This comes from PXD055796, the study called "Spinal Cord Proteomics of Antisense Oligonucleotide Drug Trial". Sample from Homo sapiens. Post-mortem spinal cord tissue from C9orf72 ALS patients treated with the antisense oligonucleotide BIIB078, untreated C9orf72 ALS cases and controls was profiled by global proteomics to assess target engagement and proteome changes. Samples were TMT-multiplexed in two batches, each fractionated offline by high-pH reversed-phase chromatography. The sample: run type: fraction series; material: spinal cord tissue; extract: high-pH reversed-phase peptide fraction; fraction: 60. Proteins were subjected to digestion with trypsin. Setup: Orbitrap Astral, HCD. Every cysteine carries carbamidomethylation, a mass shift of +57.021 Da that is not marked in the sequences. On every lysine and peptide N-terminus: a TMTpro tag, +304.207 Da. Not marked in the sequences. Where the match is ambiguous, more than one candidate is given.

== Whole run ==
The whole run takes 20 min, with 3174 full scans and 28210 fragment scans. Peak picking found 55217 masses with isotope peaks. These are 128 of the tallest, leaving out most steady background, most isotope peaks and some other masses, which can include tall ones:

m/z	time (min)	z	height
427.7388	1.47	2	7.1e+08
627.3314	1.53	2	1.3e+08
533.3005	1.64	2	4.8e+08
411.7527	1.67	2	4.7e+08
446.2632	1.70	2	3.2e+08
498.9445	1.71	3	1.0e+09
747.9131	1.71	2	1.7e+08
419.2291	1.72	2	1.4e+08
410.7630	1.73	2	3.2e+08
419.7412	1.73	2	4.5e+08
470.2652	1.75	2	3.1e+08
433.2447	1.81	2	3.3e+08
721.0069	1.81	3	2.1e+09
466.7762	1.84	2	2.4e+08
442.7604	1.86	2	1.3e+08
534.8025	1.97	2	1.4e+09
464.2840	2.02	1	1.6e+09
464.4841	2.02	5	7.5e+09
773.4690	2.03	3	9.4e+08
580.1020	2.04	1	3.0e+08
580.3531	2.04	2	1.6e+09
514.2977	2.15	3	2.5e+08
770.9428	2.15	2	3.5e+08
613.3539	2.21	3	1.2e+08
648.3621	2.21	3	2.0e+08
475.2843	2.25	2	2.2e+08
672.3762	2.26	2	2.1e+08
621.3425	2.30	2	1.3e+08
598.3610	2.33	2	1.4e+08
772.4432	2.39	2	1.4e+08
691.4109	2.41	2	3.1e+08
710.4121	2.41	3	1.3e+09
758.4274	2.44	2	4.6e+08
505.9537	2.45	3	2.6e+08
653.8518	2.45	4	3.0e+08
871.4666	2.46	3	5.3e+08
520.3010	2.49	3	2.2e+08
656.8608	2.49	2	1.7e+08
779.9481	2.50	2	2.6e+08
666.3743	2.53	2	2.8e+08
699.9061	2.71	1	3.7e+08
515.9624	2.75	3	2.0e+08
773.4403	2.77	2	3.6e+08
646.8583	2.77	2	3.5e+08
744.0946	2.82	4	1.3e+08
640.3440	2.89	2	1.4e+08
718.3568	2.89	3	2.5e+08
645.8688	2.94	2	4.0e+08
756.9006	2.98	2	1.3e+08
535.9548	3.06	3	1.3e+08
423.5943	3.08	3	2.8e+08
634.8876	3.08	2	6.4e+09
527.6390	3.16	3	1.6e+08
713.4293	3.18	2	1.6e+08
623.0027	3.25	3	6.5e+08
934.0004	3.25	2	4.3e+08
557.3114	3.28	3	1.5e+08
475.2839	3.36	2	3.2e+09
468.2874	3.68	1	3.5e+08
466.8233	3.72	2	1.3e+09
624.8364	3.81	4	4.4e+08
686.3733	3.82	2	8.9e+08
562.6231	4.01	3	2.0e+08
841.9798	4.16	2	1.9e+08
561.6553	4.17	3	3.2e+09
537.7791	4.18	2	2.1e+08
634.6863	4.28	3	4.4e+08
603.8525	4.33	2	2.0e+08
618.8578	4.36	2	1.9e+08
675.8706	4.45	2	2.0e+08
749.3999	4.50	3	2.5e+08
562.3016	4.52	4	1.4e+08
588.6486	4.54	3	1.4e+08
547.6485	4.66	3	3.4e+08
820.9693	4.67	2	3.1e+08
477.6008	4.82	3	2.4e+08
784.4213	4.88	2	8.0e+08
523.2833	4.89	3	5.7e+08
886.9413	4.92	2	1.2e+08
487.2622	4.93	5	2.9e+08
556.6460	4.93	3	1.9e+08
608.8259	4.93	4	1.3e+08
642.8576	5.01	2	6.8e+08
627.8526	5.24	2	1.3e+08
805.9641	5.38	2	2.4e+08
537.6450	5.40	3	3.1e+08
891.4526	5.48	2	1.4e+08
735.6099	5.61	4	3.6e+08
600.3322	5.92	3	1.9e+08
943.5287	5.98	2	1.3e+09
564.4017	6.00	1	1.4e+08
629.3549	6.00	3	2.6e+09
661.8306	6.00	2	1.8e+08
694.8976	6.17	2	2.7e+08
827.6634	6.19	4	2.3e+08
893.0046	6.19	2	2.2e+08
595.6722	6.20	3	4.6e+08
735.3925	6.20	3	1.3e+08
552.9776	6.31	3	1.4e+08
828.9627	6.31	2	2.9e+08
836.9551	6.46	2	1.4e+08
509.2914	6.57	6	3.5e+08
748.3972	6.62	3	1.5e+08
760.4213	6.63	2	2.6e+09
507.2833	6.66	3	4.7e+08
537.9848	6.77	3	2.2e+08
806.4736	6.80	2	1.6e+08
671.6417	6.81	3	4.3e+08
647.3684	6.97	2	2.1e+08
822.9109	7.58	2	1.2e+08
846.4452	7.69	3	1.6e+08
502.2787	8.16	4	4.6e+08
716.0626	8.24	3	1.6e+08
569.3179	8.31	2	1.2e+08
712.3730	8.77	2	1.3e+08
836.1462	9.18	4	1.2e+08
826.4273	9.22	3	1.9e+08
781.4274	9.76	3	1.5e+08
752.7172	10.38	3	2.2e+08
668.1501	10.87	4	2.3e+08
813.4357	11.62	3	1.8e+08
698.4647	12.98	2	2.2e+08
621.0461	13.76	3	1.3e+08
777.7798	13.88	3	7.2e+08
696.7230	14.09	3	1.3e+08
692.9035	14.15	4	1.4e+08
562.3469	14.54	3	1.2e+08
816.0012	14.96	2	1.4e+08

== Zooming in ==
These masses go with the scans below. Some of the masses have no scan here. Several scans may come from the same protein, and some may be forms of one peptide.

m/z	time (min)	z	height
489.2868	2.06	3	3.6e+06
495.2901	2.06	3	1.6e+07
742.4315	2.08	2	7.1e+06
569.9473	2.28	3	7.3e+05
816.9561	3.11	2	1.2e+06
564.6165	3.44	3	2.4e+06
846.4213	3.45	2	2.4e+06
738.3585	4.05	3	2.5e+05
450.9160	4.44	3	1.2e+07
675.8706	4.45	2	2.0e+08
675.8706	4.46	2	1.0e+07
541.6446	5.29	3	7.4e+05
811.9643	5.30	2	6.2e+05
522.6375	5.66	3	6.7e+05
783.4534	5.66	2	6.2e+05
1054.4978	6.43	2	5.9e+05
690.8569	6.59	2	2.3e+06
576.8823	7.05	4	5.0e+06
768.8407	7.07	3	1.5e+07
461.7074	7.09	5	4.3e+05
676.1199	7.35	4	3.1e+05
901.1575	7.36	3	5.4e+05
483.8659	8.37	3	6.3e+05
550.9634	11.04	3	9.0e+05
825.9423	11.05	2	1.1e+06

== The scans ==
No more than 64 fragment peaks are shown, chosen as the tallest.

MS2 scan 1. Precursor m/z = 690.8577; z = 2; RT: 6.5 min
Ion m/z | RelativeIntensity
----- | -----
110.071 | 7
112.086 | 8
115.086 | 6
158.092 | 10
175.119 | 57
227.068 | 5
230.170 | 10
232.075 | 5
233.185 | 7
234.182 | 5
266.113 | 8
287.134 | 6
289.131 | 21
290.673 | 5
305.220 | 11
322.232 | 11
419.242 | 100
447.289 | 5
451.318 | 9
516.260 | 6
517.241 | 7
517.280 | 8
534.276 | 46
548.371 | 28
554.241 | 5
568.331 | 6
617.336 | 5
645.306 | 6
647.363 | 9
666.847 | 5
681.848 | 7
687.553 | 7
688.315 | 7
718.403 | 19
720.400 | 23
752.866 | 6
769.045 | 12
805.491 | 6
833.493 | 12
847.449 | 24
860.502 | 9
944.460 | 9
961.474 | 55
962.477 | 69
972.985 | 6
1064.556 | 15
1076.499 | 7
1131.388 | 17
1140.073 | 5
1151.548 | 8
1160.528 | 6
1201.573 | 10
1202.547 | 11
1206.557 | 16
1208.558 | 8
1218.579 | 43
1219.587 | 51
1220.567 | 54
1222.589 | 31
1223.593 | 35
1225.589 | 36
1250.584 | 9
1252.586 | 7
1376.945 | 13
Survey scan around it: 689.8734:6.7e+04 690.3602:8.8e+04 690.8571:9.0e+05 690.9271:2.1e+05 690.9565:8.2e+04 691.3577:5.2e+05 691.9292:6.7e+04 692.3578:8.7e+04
Peaks accounted for:
y(1)	175.12
y(3)	419.24
y(8)	961.47
b(2)	534.28
b(3)	647.36
b(4)	718.40
b(5)	847.45
b(6)	962.48
y(1)-NH3	158.09
y(2)-NH3	289.13
y(4)-H2O	516.26
y(4)-NH3	517.24
y(5)-H2O	645.31
b(6)-H2O	944.46
precursor-H2O^2	681.85
immonium R-NH3	112.09
Interpretation: DNLAEDIMR, probability 99%

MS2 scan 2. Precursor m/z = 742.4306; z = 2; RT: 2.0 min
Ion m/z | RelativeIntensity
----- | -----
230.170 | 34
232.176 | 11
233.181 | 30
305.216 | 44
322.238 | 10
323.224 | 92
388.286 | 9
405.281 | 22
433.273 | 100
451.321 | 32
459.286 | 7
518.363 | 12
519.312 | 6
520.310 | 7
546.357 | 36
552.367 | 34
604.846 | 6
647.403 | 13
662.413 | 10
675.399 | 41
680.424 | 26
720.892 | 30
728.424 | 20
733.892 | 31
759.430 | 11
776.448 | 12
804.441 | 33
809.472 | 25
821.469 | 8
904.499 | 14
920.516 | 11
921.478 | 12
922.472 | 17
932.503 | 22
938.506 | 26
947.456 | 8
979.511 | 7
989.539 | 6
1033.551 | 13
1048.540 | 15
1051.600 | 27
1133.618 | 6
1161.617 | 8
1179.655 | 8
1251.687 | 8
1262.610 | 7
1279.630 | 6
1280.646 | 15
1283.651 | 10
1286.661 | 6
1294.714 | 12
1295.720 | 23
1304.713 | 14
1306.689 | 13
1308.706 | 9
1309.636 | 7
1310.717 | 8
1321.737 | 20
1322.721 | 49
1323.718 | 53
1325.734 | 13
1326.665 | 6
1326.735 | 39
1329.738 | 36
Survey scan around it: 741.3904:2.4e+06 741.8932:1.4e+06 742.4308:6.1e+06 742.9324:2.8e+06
Peaks accounted for:
y(1)	451.32
y(2)	552.37
y(3)	680.42
y(4)	809.47
y(5)	938.51
y(6)	1051.60
b(1)	433.27
b(2)	546.36
b(3)	675.40
b(4)	804.44
b(5)	932.50
b(6)	1033.55
y(3)-H2O	662.41
y(5)-NH3	921.48
a(1)	405.28
a(2)	518.36
a(3)	647.40
a(4)	776.45
cleaved tag	305.22
Interpretation: QIEEQTK, probability 99%

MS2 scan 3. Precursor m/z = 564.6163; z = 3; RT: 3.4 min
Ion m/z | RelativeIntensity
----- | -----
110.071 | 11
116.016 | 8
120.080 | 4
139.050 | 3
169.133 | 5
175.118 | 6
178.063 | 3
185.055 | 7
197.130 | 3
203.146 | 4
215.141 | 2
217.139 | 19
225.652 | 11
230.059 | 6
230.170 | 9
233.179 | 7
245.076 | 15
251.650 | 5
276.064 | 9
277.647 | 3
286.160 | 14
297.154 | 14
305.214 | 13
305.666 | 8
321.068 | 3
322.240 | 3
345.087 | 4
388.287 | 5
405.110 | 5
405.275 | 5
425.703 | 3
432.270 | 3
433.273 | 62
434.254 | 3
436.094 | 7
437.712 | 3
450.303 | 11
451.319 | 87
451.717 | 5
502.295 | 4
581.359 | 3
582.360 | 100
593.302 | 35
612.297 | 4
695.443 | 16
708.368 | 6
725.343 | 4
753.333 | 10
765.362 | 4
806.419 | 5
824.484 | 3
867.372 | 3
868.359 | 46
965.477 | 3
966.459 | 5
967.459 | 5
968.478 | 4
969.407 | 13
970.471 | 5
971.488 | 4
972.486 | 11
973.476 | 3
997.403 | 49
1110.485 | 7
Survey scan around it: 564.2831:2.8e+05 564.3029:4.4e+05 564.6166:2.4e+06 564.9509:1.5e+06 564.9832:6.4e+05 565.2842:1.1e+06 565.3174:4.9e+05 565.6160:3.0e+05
Peaks accounted for:
y(1)	451.32
y(2)	582.36
y(3)	695.44
y(4)	824.48
b(1)	433.27
b(2)	593.30
b(3)	753.33
b(4)	868.36
b(5)	997.40
b(6)	1110.49
a(1)	405.28
a(3)	725.34
a(5)	969.41
DE internal	245.08
CD internal	276.06
CC internal	321.07
CCD internal	436.09
cleaved tag	305.21
Interpretation: QCCDEIMK, probability 99%

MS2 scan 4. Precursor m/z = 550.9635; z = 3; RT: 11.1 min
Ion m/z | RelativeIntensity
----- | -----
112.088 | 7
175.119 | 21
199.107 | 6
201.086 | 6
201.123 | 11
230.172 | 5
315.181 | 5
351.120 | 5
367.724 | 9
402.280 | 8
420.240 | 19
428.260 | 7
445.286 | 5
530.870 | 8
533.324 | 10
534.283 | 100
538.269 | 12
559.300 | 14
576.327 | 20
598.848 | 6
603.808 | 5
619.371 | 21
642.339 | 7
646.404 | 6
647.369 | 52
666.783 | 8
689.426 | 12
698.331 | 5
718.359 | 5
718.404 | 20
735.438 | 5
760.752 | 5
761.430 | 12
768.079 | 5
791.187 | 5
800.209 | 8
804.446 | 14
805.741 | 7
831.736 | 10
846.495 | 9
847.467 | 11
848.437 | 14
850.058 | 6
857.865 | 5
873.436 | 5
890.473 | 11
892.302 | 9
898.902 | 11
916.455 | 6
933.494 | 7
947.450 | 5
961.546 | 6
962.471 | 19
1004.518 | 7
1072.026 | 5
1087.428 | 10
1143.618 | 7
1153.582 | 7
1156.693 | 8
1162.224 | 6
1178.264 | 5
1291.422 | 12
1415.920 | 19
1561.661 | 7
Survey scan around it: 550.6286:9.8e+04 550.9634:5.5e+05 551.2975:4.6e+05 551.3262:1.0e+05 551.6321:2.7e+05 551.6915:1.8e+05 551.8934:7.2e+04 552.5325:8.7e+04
Compared with scan 1, this peptide measures about 270.17 Da heavier. Shared peaks include scan 1's b(2), b(3), b(4), b(6) and y(1).
Peaks accounted for:
y(1)	175.12
y(3)	445.29
y(4)	576.33
y(6)	804.45
y(7)	933.49
y(8)	1004.52
y(9)^2	559.30
b(1)	420.24
b(2)	534.28
b(3)	647.37
b(4)	718.40
b(6)	962.47
y(3)-NH3	428.26
y(7)-NH3	916.46
a(3)	619.37
AE internal	201.09
immonium R-NH3	112.09
Interpretation: DNLAEDIMR[+0.9840]LR, probability 90%

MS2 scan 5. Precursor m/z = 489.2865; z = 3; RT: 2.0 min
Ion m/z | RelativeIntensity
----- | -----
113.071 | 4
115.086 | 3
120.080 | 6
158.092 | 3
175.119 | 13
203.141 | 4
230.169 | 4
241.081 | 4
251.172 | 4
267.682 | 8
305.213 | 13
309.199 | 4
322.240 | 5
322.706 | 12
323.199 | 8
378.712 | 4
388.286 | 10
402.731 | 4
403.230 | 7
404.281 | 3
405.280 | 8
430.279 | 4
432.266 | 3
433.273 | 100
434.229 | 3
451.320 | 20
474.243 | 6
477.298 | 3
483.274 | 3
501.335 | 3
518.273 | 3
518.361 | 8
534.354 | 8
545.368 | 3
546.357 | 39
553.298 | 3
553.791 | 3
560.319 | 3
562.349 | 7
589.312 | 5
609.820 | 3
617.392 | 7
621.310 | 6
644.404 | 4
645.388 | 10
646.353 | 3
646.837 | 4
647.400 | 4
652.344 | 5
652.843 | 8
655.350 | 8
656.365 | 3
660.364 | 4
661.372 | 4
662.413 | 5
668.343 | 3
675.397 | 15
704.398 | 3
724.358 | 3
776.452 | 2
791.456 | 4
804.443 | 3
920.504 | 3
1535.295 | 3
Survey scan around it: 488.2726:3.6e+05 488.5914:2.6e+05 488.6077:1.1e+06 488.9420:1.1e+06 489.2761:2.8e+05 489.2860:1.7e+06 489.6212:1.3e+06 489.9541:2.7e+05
Against scan 2, this peptide measures about 18.01 Da lighter. The peaks in common include scan 2's b(1), b(2), b(3), b(4) and y(1). Moved by the same mass: scan 2's y(2) to 534.35, y(3) to 662.41, y(4) to 791.46, y(5) to 920.50.
Peaks accounted for:
y(1)	451.32
y(2)	534.35
y(2)^2	267.68
y(3)	662.41
y(4)	791.46
y(5)	920.50
b(1)	433.27
b(2)	546.36
b(3)	675.40
b(4)	804.44
y(3)-H2O	644.40
y(3)-NH3	645.39
y(3)-H2O^2	322.71
y(3)-NH3^2	323.20
a(1)	405.28
a(2)	518.36
a(3)	647.40
a(4)	776.45
cleaved tag	305.21
Interpretation: QIEEQT[-18.0106]K, probability 90%

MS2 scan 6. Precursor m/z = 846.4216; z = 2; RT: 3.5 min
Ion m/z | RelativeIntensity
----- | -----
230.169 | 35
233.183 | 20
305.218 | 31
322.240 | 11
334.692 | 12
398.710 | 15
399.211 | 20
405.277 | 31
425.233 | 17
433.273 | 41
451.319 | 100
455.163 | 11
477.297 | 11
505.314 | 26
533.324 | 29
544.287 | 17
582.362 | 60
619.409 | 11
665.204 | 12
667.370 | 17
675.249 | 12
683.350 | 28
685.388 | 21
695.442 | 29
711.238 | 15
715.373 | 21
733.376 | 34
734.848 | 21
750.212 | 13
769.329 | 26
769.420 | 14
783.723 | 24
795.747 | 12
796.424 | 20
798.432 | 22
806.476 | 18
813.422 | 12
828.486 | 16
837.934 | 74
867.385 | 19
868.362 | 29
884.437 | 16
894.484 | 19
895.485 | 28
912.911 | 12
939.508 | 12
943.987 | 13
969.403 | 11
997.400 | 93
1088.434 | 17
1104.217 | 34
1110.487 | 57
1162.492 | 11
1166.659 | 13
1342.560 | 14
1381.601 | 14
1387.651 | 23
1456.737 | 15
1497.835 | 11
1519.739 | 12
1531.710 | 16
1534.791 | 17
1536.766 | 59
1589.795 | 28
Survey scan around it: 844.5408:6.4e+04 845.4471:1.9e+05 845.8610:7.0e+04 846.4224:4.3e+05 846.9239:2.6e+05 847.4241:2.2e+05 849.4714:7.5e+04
The same neutral mass as scan 3, in a different charge state and at about the same time. The peaks in common include scan 3's b(1), b(4), b(5), b(6), y(1), y(2) and y(3).
Peaks accounted for:
y(1)	451.32
y(2)	582.36
y(3)	695.44
y(5)	939.51
b(1)	433.27
b(4)	868.36
b(5)	997.40
b(6)	1110.49
y(4)-H2O	806.48
a(1)	405.28
a(5)	969.40
Interpretation: QCCDEIMK, probability 99%

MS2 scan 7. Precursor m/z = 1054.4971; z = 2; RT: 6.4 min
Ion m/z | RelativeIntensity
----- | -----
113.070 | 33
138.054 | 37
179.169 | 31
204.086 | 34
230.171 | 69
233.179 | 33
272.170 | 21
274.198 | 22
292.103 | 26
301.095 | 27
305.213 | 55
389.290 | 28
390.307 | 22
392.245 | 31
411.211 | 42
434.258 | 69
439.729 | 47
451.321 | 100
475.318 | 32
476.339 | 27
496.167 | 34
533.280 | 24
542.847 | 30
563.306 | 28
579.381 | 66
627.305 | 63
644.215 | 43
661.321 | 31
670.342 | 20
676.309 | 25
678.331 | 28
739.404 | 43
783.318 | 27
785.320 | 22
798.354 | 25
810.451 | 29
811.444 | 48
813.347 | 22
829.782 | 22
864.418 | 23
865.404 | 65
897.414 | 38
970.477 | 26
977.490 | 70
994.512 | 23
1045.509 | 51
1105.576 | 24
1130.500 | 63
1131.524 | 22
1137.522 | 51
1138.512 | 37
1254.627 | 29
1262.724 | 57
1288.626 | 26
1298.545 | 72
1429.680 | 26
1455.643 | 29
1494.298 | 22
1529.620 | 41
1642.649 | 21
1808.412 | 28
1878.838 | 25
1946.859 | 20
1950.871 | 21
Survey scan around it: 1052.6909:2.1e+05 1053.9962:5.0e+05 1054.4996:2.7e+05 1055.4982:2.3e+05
Peaks accounted for:
y(1)	451.32
y(2)	579.38
y(3)	739.40
y(4)	810.45
y(5)	970.48
y(6)	1130.50
y(8)	1429.68
b(1)	434.26
b(2)	563.31
b(3)	678.33
b(4)	864.42
b(5)	977.49
b(6)	1137.52
cleaved tag	305.21
Interpretation: EEDWICCACQK selected as M+1, probability 99%

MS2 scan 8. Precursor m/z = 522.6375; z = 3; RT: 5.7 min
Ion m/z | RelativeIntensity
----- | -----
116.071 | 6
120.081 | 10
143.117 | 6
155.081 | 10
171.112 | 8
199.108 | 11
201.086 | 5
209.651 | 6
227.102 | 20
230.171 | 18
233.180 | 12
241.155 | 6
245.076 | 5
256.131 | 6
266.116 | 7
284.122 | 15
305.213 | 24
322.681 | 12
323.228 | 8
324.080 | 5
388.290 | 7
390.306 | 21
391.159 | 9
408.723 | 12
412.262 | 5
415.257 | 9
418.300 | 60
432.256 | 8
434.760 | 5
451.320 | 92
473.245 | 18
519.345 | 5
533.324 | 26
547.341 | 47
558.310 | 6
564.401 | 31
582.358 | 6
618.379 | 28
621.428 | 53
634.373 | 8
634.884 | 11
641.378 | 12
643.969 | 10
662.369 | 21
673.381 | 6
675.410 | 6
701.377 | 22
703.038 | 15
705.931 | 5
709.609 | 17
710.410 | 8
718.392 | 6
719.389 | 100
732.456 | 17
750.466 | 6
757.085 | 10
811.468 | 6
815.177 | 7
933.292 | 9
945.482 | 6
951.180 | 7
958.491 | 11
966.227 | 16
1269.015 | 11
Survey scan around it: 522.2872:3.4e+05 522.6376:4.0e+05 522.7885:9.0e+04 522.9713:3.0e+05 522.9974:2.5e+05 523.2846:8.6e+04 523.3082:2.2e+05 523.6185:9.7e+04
Peaks accounted for:
y(1)	451.32
y(2)	564.40
y(3)	621.43
y(4)	750.47
b(1)	418.30
b(2)	533.32
b(3)	662.37
b(4)	719.39
b(6)	945.48
y(4)-H2O	732.46
y(5)-H2O^2	415.26
b(4)-H2O	701.38
a(1)	390.31
a(3)	634.37
GL-CO internal	143.12
GP internal	155.08
GL internal	171.11
PE-CO internal	199.11
PE internal	227.10
DE internal	245.08
EGP-H2O internal	266.12
EGP internal	284.12
cleaved tag	305.21
Interpretation: IDEGPEGLK, probability 99%

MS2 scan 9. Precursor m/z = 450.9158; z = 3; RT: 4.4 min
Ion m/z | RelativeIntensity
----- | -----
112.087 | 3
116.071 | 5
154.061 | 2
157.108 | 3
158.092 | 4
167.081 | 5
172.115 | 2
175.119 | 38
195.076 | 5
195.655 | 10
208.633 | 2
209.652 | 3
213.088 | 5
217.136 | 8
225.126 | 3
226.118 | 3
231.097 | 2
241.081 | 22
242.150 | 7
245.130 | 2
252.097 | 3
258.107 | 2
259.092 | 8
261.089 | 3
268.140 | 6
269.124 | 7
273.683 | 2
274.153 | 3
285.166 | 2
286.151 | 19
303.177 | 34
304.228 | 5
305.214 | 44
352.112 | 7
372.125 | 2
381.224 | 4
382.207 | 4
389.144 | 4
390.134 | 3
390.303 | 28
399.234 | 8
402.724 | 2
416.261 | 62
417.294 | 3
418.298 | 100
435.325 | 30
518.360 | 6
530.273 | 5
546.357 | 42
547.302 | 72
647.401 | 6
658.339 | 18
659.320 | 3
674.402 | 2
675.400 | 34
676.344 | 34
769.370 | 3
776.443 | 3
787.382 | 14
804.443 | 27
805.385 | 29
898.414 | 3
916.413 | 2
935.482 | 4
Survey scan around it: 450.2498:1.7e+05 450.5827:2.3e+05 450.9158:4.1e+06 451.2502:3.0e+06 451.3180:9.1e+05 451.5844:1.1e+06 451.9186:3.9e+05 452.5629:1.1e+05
Peaks accounted for:
y(1)	175.12
y(2)	303.18
y(3)	416.26
y(3)^2	208.63
y(4)	547.30
y(4)^2	274.15
y(5)	676.34
y(5)^3	226.12
y(6)	805.39
b(1)	418.30
b(2)	546.36
b(3)	675.40
b(4)	804.44
b(5)	935.48
y(1)-H2O	157.11
y(1)-NH3	158.09
y(2)-H2O	285.17
y(2)-NH3	286.15
y(3)-NH3	399.23
y(4)-NH3	530.27
y(5)-H2O	658.34
y(5)-NH3	659.32
y(6)-H2O	787.38
y(7)-NH3	916.41
a(1)	390.30
a(2)	518.36
a(3)	647.40
a(4)	776.44
ML-CO internal	217.14
EE-CO internal	231.10
EE-H2O internal	241.08
LQ internal	242.15
ML internal	245.13
QE internal	258.11
EE internal	259.09
EM internal	261.09
EEM-H2O internal	372.13
EEM internal	390.13
immonium R-NH3	112.09
cleaved tag	305.21
Interpretation: LQEEMLQR, probability 99%

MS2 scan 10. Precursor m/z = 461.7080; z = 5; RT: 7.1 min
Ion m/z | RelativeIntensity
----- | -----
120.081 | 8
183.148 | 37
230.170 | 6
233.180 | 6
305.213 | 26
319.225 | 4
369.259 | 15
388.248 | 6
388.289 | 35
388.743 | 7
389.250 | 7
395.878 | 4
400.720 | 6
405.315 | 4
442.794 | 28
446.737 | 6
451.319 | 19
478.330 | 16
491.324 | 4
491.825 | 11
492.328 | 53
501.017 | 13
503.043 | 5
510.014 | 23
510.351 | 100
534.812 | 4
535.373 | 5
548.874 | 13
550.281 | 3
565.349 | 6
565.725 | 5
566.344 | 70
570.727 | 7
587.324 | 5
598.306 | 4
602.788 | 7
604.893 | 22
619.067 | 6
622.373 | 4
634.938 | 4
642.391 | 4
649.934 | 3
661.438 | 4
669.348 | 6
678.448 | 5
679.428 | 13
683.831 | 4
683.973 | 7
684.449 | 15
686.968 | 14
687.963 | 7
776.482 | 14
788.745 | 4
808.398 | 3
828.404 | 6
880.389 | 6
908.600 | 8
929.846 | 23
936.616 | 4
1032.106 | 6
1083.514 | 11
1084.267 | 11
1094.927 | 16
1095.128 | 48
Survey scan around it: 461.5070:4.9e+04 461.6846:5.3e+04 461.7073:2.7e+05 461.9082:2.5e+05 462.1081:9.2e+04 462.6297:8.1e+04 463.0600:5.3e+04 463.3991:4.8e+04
Peaks accounted for:
y(1)	451.32
y(2)	566.34
y(3)	679.43
y(4)	776.48
y(4)^2	388.74
y(5)^2	604.89
y(6)^2	661.44
b(1)^2	369.26
b(2)^2	442.79
b(3)^2	492.33
b(4)^2	548.87
b(5)^3	510.35
immonium F	120.08
cleaved tag	305.21
Interpretation: KFVIKPIDK, probability 99%

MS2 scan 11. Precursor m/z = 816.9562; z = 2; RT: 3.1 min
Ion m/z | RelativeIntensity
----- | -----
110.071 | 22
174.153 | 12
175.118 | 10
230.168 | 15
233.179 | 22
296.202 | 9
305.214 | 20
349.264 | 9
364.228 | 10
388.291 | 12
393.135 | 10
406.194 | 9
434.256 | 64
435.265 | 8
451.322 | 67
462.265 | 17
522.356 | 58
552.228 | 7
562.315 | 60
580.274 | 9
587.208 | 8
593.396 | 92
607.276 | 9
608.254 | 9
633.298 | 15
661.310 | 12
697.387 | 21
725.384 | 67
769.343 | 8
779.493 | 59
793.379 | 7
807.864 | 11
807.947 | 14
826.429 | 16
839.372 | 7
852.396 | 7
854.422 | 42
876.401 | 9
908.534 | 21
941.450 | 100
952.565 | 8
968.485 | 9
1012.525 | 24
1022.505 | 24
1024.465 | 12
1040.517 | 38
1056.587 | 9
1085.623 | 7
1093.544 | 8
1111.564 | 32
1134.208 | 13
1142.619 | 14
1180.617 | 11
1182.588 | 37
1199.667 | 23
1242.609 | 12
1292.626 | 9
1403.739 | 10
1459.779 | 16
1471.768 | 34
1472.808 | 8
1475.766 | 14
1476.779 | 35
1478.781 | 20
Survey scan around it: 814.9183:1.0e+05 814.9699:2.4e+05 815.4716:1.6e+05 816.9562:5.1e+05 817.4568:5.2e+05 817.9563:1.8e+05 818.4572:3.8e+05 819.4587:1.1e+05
Peaks accounted for:
y(1)	451.32
y(2)	522.36
y(3)	593.40
y(5)	779.49
y(6)	908.53
y(8)	1199.67
b(1)	434.26
b(2)	562.32
b(3)	725.38
b(4)	854.42
b(5)	941.45
b(6)	1040.52
b(7)	1111.56
b(8)	1182.59
b(6)-H2O	1022.51
b(7)-H2O	1093.54
a(3)	697.39
a(4)	826.43
a(6)	1012.53
precursor-H2O^2	807.95
cleaved tag	305.21
Interpretation: Q[+0.9840]QYESVAAK, probability 99%

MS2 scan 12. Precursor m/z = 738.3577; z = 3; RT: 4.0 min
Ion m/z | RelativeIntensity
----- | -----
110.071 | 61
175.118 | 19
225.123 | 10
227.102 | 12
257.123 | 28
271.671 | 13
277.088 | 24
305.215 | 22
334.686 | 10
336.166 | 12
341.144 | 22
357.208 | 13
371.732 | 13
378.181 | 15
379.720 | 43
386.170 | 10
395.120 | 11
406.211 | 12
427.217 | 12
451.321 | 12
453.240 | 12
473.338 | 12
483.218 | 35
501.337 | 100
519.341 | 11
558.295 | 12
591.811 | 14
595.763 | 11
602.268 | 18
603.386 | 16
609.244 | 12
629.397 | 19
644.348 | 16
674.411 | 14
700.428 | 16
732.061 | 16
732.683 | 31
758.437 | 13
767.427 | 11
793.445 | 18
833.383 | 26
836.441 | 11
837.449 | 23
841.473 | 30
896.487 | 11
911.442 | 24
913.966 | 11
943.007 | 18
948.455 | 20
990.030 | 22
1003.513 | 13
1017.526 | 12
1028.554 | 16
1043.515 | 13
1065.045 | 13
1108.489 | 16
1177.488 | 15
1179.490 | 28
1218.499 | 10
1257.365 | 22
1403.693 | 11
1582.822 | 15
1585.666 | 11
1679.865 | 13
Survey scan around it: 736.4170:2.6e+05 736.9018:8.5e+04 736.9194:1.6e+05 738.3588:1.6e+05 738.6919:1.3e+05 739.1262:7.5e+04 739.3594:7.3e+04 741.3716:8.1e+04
Peaks accounted for:
y(2)	257.12
y(3)	386.17
y(4)	483.22
y(8)	948.46
y(9)	1108.49
b(2)	501.34
b(3)	629.40
b(4)	758.44
y(5)-H2O	602.27
y(10)-H2O	1177.49
b(5)-CH4SO	841.47
a(2)	473.34
precursor-NH3^3	732.68
immonium H	110.07
cleaved tag	305.22
Interpretation: PVQEM[+15.9949]LSCLQSHPEHT, probability 99%

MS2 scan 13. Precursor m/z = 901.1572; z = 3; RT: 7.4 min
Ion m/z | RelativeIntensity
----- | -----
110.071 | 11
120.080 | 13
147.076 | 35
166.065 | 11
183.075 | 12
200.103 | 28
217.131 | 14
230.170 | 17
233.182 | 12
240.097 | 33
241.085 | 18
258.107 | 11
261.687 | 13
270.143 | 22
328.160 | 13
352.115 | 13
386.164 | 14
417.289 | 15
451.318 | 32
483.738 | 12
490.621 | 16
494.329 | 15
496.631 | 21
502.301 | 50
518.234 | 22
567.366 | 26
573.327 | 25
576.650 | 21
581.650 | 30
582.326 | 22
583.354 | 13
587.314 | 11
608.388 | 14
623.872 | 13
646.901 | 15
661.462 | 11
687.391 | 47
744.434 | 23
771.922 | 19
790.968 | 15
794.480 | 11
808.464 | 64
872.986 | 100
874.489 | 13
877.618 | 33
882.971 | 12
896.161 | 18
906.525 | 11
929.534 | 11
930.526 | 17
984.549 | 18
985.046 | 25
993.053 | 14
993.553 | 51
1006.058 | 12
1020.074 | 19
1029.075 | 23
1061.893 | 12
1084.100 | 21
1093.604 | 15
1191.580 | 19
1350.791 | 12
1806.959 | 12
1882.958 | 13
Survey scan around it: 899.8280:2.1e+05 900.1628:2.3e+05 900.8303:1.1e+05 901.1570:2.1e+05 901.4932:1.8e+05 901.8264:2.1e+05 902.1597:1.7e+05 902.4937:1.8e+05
Peaks accounted for:
y(1)	147.08
b(3)^2	494.33
b(7)^2	744.43
b(8)^2	808.46
b(9)^2	872.99
b(10)^2	929.53
b(11)^2	993.55
b(12)^2	1029.08
y(2)-H2O	258.11
y(3)-H2O	386.16
b(2)-NH3^2	417.29
b(11)-H2O^2	984.55
b(11)-NH3^2	985.05
b(12)-H2O^2	1020.07
b(13)-H2O^2	1084.10
QAQ internal	328.16
immonium H	110.07
Interpretation: KLHEEEIQELQAQIQEQ, probability 99%

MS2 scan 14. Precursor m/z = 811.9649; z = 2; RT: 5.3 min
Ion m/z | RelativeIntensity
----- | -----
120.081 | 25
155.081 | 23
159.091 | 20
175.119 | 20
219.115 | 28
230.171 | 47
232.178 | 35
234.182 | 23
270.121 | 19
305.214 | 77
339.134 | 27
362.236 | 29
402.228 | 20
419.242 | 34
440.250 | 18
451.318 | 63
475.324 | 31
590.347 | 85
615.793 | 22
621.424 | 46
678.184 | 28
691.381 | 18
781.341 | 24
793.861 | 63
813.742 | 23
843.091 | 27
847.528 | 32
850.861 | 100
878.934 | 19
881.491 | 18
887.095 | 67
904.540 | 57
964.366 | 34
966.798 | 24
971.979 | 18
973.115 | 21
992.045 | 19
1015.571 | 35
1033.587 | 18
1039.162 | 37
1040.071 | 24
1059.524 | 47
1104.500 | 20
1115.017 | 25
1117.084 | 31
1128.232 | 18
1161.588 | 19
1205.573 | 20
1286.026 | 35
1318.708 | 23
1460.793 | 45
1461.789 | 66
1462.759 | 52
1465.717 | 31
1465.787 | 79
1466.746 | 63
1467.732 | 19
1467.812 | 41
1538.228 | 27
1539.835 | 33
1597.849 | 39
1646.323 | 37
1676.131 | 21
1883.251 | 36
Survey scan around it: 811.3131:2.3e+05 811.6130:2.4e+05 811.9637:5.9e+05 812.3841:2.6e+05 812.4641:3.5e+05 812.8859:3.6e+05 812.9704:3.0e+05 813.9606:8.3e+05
Compared with scan 8, the neutral mass is about 57.02 Da heavier. Shared peaks include that scan's y(1) and y(3). Moved by the same mass: scan 8's b(1) to 475.32 (b(2) here), b(2) to 590.35 (b(3) here).
Peaks accounted for:
y(1)	451.32
y(3)	621.42
y(5)	847.53
y(6)	904.54
y(7)	1033.59
b(1)	362.24
b(2)	475.32
b(3)	590.35
b(8)	1059.52
y(7)-H2O	1015.57
cleaved tag	305.21
Interpretation: GIDEGPEGLK, probability 99%

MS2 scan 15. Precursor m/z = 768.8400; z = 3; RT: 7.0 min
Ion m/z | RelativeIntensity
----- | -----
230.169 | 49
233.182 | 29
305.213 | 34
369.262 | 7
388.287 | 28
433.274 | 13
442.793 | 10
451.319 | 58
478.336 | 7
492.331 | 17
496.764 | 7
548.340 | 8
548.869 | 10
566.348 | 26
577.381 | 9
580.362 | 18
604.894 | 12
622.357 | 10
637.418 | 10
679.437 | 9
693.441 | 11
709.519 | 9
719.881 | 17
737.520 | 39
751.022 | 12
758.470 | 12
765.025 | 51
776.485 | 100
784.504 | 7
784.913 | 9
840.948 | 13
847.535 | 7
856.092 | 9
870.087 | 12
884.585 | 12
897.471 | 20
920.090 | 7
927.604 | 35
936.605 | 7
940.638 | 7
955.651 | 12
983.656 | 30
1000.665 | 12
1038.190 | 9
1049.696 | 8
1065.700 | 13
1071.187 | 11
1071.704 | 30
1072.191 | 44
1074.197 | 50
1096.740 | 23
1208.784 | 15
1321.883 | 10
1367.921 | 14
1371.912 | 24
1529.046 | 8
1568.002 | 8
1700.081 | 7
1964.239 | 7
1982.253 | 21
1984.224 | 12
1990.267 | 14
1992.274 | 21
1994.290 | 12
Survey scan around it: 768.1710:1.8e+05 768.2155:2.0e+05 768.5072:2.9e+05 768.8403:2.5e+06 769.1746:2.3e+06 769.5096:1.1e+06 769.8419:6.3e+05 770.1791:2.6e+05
Same neutral mass as scan 10, at another charge and at about the same time. Shared peaks include scan 10's b(2)^2, b(3)^2, b(4)^2, y(1), y(2), y(3), y(4) and y(5)^2.
Peaks accounted for:
y(1)	451.32
y(2)	566.35
y(3)	679.44
y(4)	776.49
y(5)	1208.78
y(5)^2	604.89
y(6)	1321.88
y(8)	1568.00
y(8)^2	784.50
b(1)	737.52
b(1)^2	369.26
b(2)	884.59
b(2)^2	442.79
b(3)	983.66
b(3)^2	492.33
b(4)	1096.74
b(4)^2	548.87
b(5)	1529.05
b(5)^2	765.03
b(7)^2	870.09
b(8)^2	927.60
y(2)-H2O	548.34
y(4)-H2O	758.47
a(1)	709.52
a(3)	955.65
cleaved tag	305.21
Interpretation: KFVIKPIDK, probability 99%

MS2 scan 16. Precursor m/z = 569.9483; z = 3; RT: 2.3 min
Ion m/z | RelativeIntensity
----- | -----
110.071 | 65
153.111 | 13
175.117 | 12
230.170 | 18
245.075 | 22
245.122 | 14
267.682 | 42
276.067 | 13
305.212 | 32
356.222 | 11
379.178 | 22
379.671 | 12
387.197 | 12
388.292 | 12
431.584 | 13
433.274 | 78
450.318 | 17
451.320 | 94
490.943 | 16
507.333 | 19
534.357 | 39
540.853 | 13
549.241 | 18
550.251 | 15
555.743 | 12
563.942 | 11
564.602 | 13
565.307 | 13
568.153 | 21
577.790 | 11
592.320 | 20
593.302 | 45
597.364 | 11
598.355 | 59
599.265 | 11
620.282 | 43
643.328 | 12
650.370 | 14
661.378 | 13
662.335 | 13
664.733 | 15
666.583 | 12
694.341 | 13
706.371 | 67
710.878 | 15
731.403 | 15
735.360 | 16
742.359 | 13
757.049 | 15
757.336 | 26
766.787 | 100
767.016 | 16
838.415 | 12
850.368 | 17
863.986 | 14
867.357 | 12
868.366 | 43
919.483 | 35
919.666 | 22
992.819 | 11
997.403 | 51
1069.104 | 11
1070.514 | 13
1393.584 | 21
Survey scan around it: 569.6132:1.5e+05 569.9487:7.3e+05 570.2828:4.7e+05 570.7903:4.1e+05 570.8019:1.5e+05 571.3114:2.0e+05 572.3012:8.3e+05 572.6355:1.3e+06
Compared with scan 6, this peptide measures about 15.99 Da heavier. Shared peaks include that scan's b(1), b(4), b(5) and y(1). Shifted by that mass: that scan's y(2) to 598.36.
Peaks accounted for:
y(1)	451.32
y(2)	598.36
y(3)^2	356.22
b(1)	433.27
b(2)	593.30
b(4)	868.37
b(5)	997.40
y(2)-CH4SO	534.36
a(2)	565.31
precursor-H2O^3	563.94
cleaved tag	305.21
Interpretation: QCCDEIM[+15.9949]K, probability 99%
Looks chimeric with: TANDMIHAENMR/3 at m/z 569.61, with y(1) 175.12, y(4) 549.24, y(5) 620.28, b(4) 706.37, y(6) 757.34

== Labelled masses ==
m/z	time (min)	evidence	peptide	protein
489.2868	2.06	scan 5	QIEEQT[-18.0106]K	MSN
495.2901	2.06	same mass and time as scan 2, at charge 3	QIEEQTK	MSN
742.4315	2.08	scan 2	QIEEQTK	MSN
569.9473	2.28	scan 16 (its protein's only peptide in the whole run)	QCCDEIM[+15.9949]K	RTKN (rests on one peptide)
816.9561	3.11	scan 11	Q[+0.9840]QYESVAAK	VIM
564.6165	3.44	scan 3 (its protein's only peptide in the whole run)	QCCDEIMK	RTKN (rests on one peptide)
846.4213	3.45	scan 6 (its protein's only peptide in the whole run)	QCCDEIMK	RTKN (rests on one peptide)
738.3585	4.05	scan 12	PVQEM[+15.9949]LSCLQSHPEHT	GPD1L
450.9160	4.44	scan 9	LQEEMLQR	VIM
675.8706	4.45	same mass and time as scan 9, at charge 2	LQEEMLQR	VIM
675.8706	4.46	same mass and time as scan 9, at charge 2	LQEEMLQR	VIM
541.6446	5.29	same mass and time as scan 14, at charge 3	GIDEGPEGLK	GPD1L
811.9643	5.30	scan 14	GIDEGPEGLK	GPD1L
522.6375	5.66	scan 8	IDEGPEGLK	GPD1L
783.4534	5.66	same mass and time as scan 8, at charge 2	IDEGPEGLK	GPD1L
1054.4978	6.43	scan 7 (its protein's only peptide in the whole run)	EEDWICCACQK selected as M+1	MOBP (rests on one peptide)
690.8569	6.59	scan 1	DNLAEDIMR	VIM
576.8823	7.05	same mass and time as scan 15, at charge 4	KFVIKPIDK	MSN (or a close relative)
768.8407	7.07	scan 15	KFVIKPIDK	MSN (or a close relative)
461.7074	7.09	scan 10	KFVIKPIDK	MSN (or a close relative)
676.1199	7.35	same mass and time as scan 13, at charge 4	KLHEEEIQELQAQIQEQ	VIM
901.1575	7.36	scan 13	KLHEEEIQELQAQIQEQ	VIM
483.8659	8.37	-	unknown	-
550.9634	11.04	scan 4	DNLAEDIMR[+0.9840]LR	VIM
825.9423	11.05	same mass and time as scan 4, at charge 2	DNLAEDIMR[+0.9840]LR	VIM

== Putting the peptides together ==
- Scans 1, 4, 9, 11 and 13: 5 peptides of Vimentin (VIM, P08670). These scans cover residues 176-186, 189-196, 236-252 and 274-282 of its 466 residues.
- Scans 2, 5, 10 and 15: 2 peptides of Moesin (MSN, P26038). These scans cover residues 254-262 and 353-359 of its 577 residues. 1 of the peptides could also come from a close relative.
- Scans 8, 12 and 14: 3 peptides of Glycerol-3-phosphate dehydrogenase 1-like protein (GPD1L, Q8N335). These scans cover residues 123-132 and 336-351 of its 351 residues.